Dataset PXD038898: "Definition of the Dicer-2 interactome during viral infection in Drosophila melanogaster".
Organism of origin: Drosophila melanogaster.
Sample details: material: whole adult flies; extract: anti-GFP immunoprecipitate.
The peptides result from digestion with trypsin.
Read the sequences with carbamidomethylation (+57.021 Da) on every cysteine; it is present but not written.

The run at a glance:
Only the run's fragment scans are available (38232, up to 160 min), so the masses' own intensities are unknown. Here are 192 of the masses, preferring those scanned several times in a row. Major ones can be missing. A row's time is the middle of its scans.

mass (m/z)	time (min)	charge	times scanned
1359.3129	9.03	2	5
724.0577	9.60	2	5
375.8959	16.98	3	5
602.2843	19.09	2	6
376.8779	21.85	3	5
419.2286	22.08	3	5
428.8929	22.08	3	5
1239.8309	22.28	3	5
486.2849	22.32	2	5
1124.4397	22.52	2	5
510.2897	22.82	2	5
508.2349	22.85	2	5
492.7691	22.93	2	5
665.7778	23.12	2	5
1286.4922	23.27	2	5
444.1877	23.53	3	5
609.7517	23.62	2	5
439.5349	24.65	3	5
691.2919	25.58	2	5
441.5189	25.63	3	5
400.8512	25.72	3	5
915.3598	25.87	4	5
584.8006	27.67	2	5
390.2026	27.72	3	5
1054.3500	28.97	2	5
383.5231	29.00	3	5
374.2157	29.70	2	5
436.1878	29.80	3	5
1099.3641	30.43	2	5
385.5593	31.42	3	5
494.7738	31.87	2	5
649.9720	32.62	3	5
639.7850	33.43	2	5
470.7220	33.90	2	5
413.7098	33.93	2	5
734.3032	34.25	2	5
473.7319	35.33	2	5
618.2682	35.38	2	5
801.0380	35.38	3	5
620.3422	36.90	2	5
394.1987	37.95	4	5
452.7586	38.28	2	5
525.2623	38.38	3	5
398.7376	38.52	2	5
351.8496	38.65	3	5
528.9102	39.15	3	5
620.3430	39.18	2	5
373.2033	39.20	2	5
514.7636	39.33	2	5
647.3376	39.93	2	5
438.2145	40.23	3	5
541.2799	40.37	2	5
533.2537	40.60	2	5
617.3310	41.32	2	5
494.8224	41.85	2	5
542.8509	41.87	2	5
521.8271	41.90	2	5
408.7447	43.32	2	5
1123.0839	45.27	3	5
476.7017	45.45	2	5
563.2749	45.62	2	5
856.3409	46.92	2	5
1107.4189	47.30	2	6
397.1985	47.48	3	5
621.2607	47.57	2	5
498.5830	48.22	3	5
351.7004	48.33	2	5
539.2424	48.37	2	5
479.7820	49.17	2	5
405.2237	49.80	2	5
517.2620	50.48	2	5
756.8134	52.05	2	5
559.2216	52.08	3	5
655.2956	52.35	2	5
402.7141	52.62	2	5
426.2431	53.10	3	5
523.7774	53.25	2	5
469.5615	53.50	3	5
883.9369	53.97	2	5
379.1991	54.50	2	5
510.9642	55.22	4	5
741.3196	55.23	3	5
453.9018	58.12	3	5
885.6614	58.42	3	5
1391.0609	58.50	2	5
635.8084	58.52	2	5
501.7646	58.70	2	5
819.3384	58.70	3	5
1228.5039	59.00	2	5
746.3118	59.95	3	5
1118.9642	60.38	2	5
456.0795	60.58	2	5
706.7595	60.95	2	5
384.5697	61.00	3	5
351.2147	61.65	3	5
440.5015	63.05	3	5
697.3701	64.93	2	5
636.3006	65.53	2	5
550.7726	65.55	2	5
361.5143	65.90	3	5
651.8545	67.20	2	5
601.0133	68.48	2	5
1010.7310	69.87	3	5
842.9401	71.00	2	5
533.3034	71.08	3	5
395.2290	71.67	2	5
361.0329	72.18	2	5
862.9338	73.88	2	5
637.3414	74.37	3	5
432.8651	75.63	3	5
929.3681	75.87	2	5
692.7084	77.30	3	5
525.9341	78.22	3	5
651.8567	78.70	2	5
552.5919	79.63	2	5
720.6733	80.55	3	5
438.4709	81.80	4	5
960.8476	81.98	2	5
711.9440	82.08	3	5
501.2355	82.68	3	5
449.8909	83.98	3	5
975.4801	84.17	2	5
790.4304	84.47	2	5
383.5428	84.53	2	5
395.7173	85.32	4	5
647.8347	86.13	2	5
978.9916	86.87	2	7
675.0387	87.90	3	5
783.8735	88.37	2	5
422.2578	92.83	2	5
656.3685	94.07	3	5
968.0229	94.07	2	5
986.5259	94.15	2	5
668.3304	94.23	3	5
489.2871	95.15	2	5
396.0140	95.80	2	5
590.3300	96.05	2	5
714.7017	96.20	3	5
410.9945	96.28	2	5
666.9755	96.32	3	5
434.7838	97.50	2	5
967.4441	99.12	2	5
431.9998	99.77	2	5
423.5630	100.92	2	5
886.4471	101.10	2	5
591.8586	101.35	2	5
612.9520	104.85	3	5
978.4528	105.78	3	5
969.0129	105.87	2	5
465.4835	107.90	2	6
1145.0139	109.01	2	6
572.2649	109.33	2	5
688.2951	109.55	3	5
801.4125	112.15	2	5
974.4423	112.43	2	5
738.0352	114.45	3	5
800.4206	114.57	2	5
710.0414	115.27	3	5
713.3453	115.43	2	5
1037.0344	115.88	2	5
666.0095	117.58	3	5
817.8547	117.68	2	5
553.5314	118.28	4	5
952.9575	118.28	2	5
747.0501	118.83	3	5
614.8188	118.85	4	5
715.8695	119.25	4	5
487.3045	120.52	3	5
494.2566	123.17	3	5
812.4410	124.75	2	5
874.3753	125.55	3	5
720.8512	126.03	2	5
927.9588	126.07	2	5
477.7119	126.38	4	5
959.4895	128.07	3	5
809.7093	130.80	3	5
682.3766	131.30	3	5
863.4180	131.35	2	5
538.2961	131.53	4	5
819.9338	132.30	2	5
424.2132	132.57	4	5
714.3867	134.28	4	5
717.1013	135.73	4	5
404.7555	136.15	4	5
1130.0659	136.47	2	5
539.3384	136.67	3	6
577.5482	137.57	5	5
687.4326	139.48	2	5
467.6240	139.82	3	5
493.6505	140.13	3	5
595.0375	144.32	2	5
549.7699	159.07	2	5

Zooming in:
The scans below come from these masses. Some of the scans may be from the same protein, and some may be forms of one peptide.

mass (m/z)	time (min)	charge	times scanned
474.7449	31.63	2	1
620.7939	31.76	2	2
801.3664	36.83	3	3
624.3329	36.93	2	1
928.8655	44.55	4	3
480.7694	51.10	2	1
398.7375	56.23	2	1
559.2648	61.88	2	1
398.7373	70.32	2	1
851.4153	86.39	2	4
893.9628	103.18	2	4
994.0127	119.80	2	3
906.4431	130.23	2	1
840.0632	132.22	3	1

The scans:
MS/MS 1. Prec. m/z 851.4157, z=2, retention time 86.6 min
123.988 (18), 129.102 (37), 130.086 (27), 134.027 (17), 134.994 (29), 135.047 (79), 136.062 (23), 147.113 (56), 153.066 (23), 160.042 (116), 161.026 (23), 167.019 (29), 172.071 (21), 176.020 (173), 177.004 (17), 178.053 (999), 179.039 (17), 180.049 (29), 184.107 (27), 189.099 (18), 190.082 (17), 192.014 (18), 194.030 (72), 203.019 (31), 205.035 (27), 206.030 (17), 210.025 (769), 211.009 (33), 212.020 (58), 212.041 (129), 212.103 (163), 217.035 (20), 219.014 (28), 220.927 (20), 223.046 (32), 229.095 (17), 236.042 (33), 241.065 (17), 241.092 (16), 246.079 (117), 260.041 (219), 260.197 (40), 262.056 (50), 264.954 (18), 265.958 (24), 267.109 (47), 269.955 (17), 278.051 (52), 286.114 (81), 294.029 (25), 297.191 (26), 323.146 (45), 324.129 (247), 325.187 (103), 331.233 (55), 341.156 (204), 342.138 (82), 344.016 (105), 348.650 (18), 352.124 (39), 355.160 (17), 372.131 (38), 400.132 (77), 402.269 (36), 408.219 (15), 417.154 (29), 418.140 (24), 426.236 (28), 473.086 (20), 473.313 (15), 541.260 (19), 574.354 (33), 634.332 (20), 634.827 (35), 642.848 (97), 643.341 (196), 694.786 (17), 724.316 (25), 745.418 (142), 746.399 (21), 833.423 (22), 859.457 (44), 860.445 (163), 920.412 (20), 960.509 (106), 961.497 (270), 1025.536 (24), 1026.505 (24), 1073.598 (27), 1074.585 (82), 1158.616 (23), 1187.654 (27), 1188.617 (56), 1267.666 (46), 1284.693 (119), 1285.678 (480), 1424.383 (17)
Proposed sequence: GGNGMPNITN(+0.98)GNTAAALK (0.95)
Source protein: Trailer hitch, isoform H (tral, M9PF20)
Assignments: 129.102 [y1-H2O], 130.086 [y1-NH3], 147.113 [y1], 229.095 [b3], 260.197 [y2], 286.114 [b4], 325.187 [int. PNI], 331.233 [y3], 400.132 [b5-NH3], 402.269 [y4], 417.154 [b5], 426.236 [int. PNIT], 473.313 [y5], 541.260 [int. PNITN(+0.98)], 574.354 [y6], 634.332 [y13-H2O++], 634.827 [y13-NH3++], 643.341 [y13++], 724.316 [b8-NH3], 745.418 [y8], 860.445 [y9], 961.497 [y10], 1074.585 [y11], 1188.617 [y12], 1267.666 [y13-H2O], 1285.678 [y13]

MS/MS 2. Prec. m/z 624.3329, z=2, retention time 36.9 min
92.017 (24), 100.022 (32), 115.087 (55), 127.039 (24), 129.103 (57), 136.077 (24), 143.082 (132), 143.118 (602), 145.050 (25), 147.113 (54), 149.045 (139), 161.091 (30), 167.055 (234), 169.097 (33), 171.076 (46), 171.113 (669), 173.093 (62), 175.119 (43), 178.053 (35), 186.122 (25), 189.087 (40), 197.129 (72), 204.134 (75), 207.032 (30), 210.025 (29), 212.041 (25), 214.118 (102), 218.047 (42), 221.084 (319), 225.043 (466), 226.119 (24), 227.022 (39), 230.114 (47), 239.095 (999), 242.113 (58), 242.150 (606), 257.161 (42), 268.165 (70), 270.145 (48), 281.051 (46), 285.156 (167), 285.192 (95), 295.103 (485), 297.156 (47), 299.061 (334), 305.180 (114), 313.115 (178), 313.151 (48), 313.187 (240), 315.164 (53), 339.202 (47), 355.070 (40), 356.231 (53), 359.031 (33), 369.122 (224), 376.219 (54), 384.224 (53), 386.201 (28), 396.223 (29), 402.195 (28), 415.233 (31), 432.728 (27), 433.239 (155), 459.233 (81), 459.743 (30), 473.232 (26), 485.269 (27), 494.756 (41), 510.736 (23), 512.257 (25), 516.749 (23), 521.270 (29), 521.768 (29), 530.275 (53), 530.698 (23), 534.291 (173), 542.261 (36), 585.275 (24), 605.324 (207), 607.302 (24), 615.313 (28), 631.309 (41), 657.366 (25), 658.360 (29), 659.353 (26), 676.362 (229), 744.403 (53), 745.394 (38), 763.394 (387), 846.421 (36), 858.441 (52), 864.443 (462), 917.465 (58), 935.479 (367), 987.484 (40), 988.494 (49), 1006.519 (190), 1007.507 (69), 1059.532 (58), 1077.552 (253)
Proposed sequence: AVAAATSAATGATGK (0.99)
Source protein: Chromodomain-helicase-DNA-binding protein Mi-2 homolog (Mi-2, O97159)
Assignments: 115.087 [int. AA-CO], 129.103 [y1-H2O], 143.082 [int. AA], 143.118 [a2], 147.113 [y1], 161.091 [int. TS-CO], 171.076 [int. TS-H2O], 171.113 [b2], 173.093 [int. AT], 186.122 [y2-H2O], 189.087 [int. TS], 204.134 [y2], 214.118 [int. AAA], 230.114 [int. SAA], 242.150 [b3], 285.192 [a4], 305.180 [y3], 313.187 [b4], 315.164 [int. AAAT], 356.231 [a5], 376.219 [y4], 384.224 [b5], 415.233 [y5-H2O], 432.728 [y10++], 433.239 [y5], 459.233 [y11-H2O++], 485.269 [b6], 494.756 [y12-H2O++], 530.275 [y13-H2O++], 534.291 [y6], 605.324 [y7], 676.362 [y8], 763.394 [y9], 864.443 [y10], 917.465 [y11-H2O], 935.479 [y11], 1006.519 [y12], 1077.552 [y13]

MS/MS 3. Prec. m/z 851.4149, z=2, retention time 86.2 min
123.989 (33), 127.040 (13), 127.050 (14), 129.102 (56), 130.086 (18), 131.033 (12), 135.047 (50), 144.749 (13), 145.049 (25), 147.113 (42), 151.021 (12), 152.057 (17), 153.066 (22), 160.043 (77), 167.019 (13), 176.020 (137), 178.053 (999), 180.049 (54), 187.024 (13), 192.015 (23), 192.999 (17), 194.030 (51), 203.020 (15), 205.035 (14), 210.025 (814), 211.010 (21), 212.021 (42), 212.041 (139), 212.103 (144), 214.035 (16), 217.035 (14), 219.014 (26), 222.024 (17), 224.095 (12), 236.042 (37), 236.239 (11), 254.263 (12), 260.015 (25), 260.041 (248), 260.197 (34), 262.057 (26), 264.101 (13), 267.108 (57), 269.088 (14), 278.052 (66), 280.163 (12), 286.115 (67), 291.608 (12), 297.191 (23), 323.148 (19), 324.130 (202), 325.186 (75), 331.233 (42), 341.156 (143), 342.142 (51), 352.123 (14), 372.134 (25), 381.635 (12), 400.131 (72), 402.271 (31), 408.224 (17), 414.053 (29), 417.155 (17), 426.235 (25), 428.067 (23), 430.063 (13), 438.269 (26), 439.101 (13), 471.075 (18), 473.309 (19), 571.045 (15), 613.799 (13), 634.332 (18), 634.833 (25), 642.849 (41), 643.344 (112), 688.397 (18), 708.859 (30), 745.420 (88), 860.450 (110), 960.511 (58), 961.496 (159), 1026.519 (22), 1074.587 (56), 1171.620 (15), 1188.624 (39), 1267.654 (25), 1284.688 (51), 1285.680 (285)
Same precursor as scan 1 and at about the same time. The peaks in common include scan 1's y5, y8, y9, y10, y11, y12, y13 and y13++.
Proposed sequence: GGNGMPNITN(+0.98)GNTAAALK (0.99)
Source protein: Trailer hitch, isoform H (tral, M9PF20)
Assignments: 129.102 [y1-H2O], 130.086 [y1-NH3], 147.113 [y1], 260.197 [y2], 269.088 [b4-NH3], 286.115 [b4], 325.186 [int. PNI], 331.233 [y3], 400.131 [b5-NH3], 402.271 [y4], 417.155 [b5], 426.235 [int. PNIT], 473.309 [y5], 634.332 [y13-H2O++], 634.833 [y13-NH3++], 643.344 [y13++], 688.397 [y7], 708.859 [y14++], 745.420 [y8], 860.450 [y9], 961.496 [y10], 1074.587 [y11], 1188.624 [y12], 1267.654 [y13-H2O], 1285.680 [y13]

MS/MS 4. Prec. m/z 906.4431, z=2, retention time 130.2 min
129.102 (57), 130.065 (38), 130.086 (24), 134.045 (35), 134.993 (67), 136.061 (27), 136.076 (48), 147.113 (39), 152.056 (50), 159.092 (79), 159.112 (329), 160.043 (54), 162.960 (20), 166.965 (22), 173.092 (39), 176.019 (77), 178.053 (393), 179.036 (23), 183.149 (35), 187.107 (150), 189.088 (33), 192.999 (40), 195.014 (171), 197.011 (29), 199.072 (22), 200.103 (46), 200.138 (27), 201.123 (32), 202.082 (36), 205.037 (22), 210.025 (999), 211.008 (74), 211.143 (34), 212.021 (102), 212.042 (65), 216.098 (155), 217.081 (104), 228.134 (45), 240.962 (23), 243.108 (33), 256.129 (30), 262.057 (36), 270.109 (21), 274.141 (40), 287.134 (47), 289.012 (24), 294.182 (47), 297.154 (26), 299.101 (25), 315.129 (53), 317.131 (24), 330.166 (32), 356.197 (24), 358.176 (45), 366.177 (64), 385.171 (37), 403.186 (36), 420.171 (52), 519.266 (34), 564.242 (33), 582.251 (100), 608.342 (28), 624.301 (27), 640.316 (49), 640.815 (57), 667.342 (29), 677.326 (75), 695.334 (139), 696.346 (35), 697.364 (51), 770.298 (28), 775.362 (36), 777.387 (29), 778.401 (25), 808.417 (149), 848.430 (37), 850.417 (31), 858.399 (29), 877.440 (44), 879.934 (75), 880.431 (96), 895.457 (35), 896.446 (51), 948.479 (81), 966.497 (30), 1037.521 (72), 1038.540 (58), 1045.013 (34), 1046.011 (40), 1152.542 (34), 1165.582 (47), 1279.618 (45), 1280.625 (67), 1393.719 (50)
Proposed sequence: DIHDTLISAAQNISQAD (0.99)
Source protein: Mediator of RNA polymerase II transcription subunit 29 (ix, Q7KBL8)
Assignments: 134.045 [y1], 201.123 [a2], 315.129 [y3-H2O], 366.177 [b3], 420.171 [y4], 519.266 [b10++], 564.242 [b5-H2O], 582.251 [b5], 640.316 [b12++], 640.815 [b12++ 13C], 667.342 [a6], 677.326 [b6-H2O], 695.334 [b6], 775.362 [y7], 808.417 [b7], 877.440 [b8-H2O], 895.457 [b8], 948.479 [b9-H2O], 1037.521 [b10], 1165.582 [b11], 1279.618 [b12], 1280.625 [b12 13C]

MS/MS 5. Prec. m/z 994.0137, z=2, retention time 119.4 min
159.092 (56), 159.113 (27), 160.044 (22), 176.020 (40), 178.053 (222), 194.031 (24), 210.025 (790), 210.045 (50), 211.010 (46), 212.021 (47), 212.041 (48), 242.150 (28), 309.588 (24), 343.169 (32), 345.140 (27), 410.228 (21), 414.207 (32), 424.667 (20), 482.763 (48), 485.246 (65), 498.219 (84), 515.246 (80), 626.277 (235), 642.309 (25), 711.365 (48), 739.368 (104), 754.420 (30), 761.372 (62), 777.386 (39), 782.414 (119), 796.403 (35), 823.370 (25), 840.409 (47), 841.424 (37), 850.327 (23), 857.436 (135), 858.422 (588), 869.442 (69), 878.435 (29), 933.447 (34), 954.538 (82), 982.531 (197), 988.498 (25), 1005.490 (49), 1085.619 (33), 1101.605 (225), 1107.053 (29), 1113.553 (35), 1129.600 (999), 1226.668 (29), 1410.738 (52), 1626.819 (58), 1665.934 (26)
Proposed sequence: no confident match

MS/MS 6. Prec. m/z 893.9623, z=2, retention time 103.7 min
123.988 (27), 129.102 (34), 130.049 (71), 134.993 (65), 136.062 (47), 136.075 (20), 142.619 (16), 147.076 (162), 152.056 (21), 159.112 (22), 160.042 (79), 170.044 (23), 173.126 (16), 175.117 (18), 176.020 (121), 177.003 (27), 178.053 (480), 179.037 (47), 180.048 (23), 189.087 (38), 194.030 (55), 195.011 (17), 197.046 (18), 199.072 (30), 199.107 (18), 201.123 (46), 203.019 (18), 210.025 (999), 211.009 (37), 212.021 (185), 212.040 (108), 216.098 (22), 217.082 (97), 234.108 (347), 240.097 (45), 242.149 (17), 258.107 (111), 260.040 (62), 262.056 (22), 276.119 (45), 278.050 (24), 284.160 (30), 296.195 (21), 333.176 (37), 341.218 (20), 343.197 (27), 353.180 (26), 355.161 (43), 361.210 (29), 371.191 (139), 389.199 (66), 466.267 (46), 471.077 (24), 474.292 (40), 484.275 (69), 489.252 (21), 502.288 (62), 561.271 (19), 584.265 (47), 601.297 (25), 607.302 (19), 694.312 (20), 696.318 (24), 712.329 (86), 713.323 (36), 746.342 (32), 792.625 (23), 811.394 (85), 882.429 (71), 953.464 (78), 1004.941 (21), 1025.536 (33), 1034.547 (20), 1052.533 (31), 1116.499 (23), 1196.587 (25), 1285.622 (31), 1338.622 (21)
Proposed sequence: STSLLPEQTQQVAAVSQ (0.90)
Source protein: Trailer hitch, isoform H (tral, M9PF20)
Assignments: 130.049 [y1-NH3], 147.076 [y1], 189.087 [b2], 216.098 [y2-H2O], 217.082 [y2-NH3], 234.108 [y2], 242.149 [int. VAA], 258.107 [b3-H2O], 276.119 [b3], 333.176 [y3], 341.218 [int. VAAV], 355.161 [int. PEQ], 361.210 [a4], 371.191 [b4-H2O], 389.199 [b4], 474.292 [a5], 484.275 [b5-H2O], 502.288 [b5], 584.265 [int. PEQTQ], 712.329 [int. PEQTQQ], 1196.587 [b11-NH3]

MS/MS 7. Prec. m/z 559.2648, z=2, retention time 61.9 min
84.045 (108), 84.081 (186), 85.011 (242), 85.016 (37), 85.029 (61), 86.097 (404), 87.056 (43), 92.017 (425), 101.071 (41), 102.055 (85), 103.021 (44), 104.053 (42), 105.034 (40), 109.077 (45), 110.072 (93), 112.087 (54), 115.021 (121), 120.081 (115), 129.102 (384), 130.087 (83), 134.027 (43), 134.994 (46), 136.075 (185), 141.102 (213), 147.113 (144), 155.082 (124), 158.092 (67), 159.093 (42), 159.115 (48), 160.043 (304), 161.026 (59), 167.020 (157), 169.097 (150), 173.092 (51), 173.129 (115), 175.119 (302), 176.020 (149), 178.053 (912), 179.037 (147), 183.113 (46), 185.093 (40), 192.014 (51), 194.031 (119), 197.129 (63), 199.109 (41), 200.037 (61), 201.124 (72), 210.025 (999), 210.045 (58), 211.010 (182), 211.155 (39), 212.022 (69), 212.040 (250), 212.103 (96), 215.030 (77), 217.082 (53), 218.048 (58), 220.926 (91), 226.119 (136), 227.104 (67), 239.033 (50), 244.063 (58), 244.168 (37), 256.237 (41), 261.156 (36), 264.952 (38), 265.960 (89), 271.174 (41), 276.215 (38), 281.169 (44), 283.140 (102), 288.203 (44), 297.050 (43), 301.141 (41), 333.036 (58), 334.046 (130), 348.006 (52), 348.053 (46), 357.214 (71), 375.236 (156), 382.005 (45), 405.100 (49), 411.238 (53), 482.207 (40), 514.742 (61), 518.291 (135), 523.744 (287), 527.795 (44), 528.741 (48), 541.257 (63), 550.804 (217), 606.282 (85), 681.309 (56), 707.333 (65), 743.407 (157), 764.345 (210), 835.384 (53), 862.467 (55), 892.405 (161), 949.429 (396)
Proposed sequence: APGGAGTGGMWR (0.99)
Source protein: Protein transport protein Sec61 subunit beta (Sec61beta, Q7JZN0)
Assignments: 104.053 [M immonium], 112.087 [R-NH3 immonium], 141.102 [a2], 158.092 [y1-NH3], 159.093 [W immonium], 169.097 [b2], 175.119 [y1], 226.119 [b3], 283.140 [b4], 514.742 [y11-H2O++], 523.744 [y11++], 606.282 [y5], 707.333 [y6], 764.345 [y7], 835.384 [y8], 892.405 [y9], 949.429 [y10]

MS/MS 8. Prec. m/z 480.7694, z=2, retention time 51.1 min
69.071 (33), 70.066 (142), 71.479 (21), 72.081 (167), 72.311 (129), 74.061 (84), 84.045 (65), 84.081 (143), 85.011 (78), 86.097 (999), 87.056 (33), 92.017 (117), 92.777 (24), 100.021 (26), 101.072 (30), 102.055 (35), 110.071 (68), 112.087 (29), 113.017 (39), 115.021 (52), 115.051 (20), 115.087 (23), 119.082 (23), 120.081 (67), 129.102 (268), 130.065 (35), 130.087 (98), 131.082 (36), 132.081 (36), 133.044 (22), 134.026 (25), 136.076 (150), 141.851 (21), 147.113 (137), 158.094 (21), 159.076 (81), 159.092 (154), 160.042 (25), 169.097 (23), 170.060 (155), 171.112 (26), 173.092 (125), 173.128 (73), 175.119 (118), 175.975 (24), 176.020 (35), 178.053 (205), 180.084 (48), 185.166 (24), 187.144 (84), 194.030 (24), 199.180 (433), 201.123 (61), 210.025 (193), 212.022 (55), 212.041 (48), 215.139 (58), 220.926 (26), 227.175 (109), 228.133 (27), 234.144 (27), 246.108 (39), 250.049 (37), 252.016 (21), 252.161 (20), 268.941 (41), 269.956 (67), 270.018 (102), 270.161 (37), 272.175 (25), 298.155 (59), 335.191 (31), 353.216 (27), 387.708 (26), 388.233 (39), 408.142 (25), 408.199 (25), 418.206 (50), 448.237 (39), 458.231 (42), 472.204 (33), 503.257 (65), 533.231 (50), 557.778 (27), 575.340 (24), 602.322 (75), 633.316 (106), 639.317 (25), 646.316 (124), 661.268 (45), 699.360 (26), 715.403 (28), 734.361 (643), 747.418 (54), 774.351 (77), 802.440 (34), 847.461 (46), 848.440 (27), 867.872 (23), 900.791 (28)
Proposed sequence: IITGQCLR (0.60) or none of these (0.40)
Source protein: WD40 repeat-containing protein SMU1 (Smu1, Q9VE18), if the peptide is right
Assignments: 74.061 [T immonium], 84.045 [Q-NH3 immonium], 86.097 [L/I immonium], 101.072 [Q immonium], 112.087 [R-NH3 immonium], 133.044 [C(cam) immonium], 158.094 [y1-NH3], 175.119 [y1], 199.180 [a2], 227.175 [b2], 448.237 [y3], 633.316 [y5], 734.361 [y6], 847.461 [y7]
Likely also present: TGSLVDVNR/2 at m/z 480.76, with 159.076 [b2], 246.108 [b3], 388.233 [y3], 503.257 [y4], 802.440 [y7]

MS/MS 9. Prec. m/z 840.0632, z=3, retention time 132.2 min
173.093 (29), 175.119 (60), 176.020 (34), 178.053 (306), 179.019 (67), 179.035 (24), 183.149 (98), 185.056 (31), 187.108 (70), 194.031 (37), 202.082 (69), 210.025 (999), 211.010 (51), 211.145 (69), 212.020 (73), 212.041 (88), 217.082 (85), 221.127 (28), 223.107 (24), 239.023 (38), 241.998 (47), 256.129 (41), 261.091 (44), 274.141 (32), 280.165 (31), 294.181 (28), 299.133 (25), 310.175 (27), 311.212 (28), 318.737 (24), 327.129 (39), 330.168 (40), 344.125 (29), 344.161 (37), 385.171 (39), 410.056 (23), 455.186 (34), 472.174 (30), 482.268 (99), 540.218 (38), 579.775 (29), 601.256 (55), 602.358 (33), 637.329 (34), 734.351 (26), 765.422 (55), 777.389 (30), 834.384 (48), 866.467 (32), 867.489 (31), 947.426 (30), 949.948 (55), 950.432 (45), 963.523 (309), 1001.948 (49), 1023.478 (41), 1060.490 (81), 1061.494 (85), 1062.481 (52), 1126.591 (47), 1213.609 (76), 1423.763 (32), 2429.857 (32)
Proposed sequence: METFMPDNAGPISYPTYLNTVR selected as M+1 (0.75) or METFMPDN(+0.98)AGPISYPTYLNTVR (0.15)
The 1 Da shift has two readings: isotope or deamidation.
Source protein: Mediator of RNA polymerase II transcription subunit 29 (ix, Q7KBL8)
Assignments (top candidate): 175.119 [y1], 261.091 [b2], 344.125 [b3-H2O], 482.268 [y8++], 602.358 [y5], 765.422 [y6], 866.467 [y7], 963.523 [y8], 1126.591 [y9], 1213.609 [y10], 1423.763 [y12]

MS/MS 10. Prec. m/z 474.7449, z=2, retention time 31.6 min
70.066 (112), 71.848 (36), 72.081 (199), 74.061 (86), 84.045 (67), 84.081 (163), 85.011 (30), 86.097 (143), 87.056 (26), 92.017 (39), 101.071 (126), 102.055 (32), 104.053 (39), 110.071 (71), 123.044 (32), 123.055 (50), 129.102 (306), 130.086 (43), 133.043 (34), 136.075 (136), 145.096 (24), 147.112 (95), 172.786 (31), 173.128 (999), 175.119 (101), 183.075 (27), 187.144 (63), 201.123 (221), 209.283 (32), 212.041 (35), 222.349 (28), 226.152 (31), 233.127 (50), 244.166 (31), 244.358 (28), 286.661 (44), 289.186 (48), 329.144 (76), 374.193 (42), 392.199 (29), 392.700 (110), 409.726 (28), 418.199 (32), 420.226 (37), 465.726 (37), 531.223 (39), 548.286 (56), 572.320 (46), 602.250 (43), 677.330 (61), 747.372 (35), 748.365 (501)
Proposed sequence: TVAEQMAAK (0.99)
Source protein: Probable ATP-dependent RNA helicase DDX46 (CG6227, C5I7F1)
Assignments: 72.081 [V immonium], 74.061 [a1], 84.045 [E-H2O immonium], 84.081 [K-NH3 immonium], 101.071 [Q immonium], 102.055 [E immonium], 104.053 [M immonium], 129.102 [y1-H2O], 130.086 [y1-NH3], 147.112 [y1], 173.128 [a2], 201.123 [b2], 244.166 [a3], 289.186 [y3], 329.144 [int. AEQ], 420.226 [y4], 548.286 [y5], 677.330 [y6], 748.365 [y7]

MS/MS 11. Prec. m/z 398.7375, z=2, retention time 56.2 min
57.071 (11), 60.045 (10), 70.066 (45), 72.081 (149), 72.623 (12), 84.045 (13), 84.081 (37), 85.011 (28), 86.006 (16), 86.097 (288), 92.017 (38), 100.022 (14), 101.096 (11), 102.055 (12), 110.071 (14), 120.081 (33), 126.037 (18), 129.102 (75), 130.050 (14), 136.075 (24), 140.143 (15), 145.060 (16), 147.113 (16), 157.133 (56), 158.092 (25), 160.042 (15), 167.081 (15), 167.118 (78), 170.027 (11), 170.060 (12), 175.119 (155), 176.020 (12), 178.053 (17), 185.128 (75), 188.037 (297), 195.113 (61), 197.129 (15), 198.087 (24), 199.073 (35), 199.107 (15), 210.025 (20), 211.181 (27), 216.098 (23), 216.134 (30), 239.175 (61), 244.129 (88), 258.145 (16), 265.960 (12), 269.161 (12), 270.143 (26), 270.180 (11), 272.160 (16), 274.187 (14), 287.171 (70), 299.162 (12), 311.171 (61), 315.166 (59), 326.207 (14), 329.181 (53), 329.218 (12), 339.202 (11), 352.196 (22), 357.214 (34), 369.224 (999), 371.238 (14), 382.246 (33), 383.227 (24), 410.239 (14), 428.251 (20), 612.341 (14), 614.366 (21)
Proposed sequence: SAAVVPPR (0.55) or none of these (0.45)
Source protein: Protein phosphatase 2C (CG2984, A9YI95), if the peptide is right
Assignments: 60.045 [a1], 70.066 [P immonium], 72.081 [V immonium], 158.092 [y1-NH3], 167.118 [int. PP-CO], 175.119 [y1], 195.113 [int. PP], 197.129 [int. VP], 270.180 [int. AVV], 311.171 [b4-H2O], 329.181 [b4], 352.196 [y3-NH3], 369.224 [y3], 410.239 [b5-H2O], 428.251 [b5]

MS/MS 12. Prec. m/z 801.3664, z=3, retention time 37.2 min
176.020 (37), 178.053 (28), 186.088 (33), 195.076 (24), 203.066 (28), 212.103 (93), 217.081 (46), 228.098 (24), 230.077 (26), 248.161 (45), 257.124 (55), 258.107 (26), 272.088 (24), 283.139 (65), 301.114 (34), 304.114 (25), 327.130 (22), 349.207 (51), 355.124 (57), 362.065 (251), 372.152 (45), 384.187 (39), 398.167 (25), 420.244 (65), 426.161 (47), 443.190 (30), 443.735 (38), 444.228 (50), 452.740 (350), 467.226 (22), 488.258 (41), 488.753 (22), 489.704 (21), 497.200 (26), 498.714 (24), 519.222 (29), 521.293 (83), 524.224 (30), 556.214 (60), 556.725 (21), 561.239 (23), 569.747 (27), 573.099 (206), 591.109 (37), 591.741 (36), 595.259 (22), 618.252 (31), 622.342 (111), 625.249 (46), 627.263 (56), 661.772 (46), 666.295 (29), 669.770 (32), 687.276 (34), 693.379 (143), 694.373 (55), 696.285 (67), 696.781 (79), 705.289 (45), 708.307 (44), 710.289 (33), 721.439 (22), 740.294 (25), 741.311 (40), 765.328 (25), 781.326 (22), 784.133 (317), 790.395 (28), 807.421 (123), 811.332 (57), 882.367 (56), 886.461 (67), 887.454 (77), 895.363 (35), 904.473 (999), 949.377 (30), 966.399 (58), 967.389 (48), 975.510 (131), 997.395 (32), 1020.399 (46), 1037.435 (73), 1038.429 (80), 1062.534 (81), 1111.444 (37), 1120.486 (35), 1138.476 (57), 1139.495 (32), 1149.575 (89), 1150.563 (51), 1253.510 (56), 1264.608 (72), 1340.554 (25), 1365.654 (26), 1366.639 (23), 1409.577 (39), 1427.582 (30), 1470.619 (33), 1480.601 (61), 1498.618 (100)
Proposed sequence: AANN(+0.98)AAGHGSNATDSSAPNATTATTK (0.50) or AAN(+0.98)NAAGHGSNATDSSAPNATTATTK (0.45)
The doubt is over which residue is modified.
Source protein: Trailer hitch, isoform H (tral, M9PF20)
Assignments (top candidate): 186.088 [int. AN], 203.066 [int. DS], 212.103 [int. PN], 217.081 [int. TD], 230.077 [int. NN(+0.98)], 248.161 [y2], 257.124 [b3], 258.107 [int. N(+0.98)AA], 283.139 [int. APN], 301.114 [int. ANN(+0.98)], 304.114 [int. TDS], 349.207 [y3], 355.124 [b4-NH3], 372.152 [b4], 384.187 [int. PNAT], 420.244 [y4], 426.161 [b5-NH3], 443.190 [b5], 443.735 [y9-H2O++], 444.228 [y9-NH3++], 452.740 [y9++], 488.258 [y10++], 497.200 [b6-NH3], 519.222 [b12++], 521.293 [y5], 561.239 [b13-NH3++], 569.747 [b13++], 618.252 [b14-H2O++], 622.342 [y6], 627.263 [b14++], 661.772 [b15-H2O++], 693.379 [y7], 705.289 [b16-H2O++], 708.307 [b8], 765.328 [b9], 790.395 [y8-NH3], 807.421 [y8], 882.367 [b20-NH3++], 886.461 [y9-H2O], 887.454 [y9-NH3], 904.473 [y9], 949.377 [b11-NH3], 966.399 [b11], 975.510 [y10], 1037.435 [b12], 1062.534 [y11], 1120.486 [b13-H2O], 1138.476 [b13], 1149.575 [y12], 1253.510 [b14], 1264.608 [y13], 1340.554 [b15], 1365.654 [y14], 1409.577 [b16-H2O], 1427.582 [b16], 1470.619 [a17], 1480.601 [b17-H2O], 1498.618 [b17]

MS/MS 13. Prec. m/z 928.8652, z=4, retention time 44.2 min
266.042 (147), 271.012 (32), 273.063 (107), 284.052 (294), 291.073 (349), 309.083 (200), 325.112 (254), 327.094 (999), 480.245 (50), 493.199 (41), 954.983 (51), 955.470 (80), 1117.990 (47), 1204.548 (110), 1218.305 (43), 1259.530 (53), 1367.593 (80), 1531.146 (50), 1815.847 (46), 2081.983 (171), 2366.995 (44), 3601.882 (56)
Proposed sequence: none found

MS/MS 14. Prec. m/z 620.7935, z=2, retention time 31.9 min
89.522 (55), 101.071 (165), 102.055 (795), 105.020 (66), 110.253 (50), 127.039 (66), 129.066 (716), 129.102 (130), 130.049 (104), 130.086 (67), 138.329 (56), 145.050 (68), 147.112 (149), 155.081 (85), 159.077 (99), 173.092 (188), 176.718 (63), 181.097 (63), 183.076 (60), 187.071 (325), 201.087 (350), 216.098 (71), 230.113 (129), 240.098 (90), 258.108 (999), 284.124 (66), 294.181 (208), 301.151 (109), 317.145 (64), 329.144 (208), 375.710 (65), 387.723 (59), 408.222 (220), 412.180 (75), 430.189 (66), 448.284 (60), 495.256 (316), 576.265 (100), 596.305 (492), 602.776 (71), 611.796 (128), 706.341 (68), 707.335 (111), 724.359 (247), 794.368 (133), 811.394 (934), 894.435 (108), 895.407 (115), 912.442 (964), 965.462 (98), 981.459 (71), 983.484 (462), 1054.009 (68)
Proposed sequence: AGEATSQTSNFK (0.99)
Source protein: LD18192p (B3DNL8)
Assignments: 101.071 [a2], 102.055 [E immonium], 129.066 [b2], 129.102 [y1-H2O], 130.086 [y1-NH3], 147.112 [y1], 155.081 [int. AT-H2O], 159.077 [int. GE-CO], 173.092 [int. AT], 183.076 [int. EA-H2O], 187.071 [int. GE], 201.087 [int. EA], 216.098 [int. SQ], 230.113 [a3], 240.098 [b3-H2O], 258.108 [b3], 294.181 [y2], 301.151 [a4], 317.145 [int. TSQ], 329.144 [b4], 408.222 [y3], 412.180 [b5-H2O], 430.189 [b5], 495.256 [y4], 576.265 [y11-H2O++], 596.305 [y5], 611.796 [parent-H2O++], 706.341 [y6-H2O], 707.335 [y6-NH3], 724.359 [y6], 794.368 [y7-NH3], 811.394 [y7], 894.435 [y8-H2O], 895.407 [y8-NH3], 912.442 [y8], 965.462 [y9-H2O], 983.484 [y9]

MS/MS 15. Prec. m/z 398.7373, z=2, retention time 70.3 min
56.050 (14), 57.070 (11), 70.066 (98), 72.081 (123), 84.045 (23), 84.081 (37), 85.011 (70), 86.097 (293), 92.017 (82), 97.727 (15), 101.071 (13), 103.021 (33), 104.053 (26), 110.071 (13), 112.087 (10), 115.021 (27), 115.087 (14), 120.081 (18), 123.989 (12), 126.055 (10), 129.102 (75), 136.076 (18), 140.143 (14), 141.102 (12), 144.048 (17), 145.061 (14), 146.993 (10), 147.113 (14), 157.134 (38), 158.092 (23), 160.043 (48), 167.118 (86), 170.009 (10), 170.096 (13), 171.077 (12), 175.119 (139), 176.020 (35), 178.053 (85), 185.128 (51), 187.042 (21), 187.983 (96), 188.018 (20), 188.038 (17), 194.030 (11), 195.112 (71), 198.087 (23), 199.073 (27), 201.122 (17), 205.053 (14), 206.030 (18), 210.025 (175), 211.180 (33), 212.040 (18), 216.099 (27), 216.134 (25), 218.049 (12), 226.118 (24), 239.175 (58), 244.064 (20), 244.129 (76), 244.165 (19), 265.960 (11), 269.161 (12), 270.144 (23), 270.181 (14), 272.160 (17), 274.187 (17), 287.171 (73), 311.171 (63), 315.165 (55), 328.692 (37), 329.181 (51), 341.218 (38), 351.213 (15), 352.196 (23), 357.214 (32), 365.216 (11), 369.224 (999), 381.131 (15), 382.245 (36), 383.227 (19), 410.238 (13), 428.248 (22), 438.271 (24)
Proposed sequence: SAAVVPPR (0.55) or none of these (0.45)
Source protein: Protein phosphatase 2C (CG2984, A9YI95), if the peptide is right
Assignments: 70.066 [P immonium], 72.081 [V immonium], 112.087 [R-NH3 immonium], 158.092 [y1-NH3], 175.119 [y1], 270.181 [int. AVV], 311.171 [b4-H2O], 329.181 [b4], 341.218 [int. AAVV], 351.213 [y3-H2O], 352.196 [y3-NH3], 369.224 [y3], 410.238 [b5-H2O], 428.248 [b5]

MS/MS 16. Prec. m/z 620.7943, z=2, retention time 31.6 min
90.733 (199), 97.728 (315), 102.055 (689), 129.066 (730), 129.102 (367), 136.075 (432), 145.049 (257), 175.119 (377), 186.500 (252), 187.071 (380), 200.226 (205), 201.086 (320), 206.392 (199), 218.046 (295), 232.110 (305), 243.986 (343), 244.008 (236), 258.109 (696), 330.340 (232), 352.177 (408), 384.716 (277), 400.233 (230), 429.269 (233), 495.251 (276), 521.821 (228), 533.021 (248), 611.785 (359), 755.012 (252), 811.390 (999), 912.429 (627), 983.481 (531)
Same precursor as scan 14 and at about the same time. Recurring here: scan 14's b2, b3, y4, y7, y8 and y9.
Proposed sequence: AGEATSQTSNFK (0.90)
Source protein: LD18192p (B3DNL8)
Assignments: 102.055 [E immonium], 129.066 [b2], 129.102 [y1-H2O], 258.109 [b3], 495.251 [y4], 611.785 [parent-H2O++], 811.390 [y7], 912.429 [y8], 983.481 [y9]

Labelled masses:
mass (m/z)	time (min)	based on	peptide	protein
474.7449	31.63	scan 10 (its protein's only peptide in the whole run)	TVAEQMAAK	Probable ATP-dependent RNA helicase DDX46 (C5I7F1) (rests on one peptide)
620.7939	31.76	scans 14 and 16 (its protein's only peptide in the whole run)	AGEATSQTSNFK	LD18192p (B3DNL8) (rests on one peptide)
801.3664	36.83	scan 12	AANN(+0.98)AAGHGSNATDSSAPNATTATTK (site uncertain)	tral
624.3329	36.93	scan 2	AVAAATSAATGATGK	Mi-2
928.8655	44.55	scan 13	not assigned	-
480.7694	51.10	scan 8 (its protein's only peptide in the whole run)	IITGQCLR (uncertain)	Smu1, if the peptide is right (rests on one peptide)
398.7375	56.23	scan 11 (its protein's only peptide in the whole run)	SAAVVPPR (uncertain)	Protein phosphatase 2C (A9YI95), if the peptide is right (rests on one peptide)
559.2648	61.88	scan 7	APGGAGTGGMWR	Sec61beta
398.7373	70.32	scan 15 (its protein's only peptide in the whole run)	SAAVVPPR (uncertain)	Protein phosphatase 2C (A9YI95), if the peptide is right (rests on one peptide)
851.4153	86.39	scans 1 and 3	GGNGMPNITN(+0.98)GNTAAALK	tral
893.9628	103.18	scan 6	STSLLPEQTQQVAAVSQ	tral
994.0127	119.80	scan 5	not assigned	-
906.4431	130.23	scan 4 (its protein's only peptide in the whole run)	DIHDTLISAAQNISQAD	ix (rests on one peptide)
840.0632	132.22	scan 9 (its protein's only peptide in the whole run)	METFMPDNAGPISYPTYLNTVR selected as M+1 (uncertain)	ix (rests on one peptide)

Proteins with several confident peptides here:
- Scans 1, 3, 6 and 12: 3 peptides of Trailer hitch, isoform H (tral, M9PF20). These scans cover residues 597-657 of its 657 residues.
- Scans 4 and 9: 2 peptides of Mediator of RNA polymerase II transcription subunit 29 (ix, Q7KBL8). These scans cover residues 143-164 and 172-188 of its 188 residues.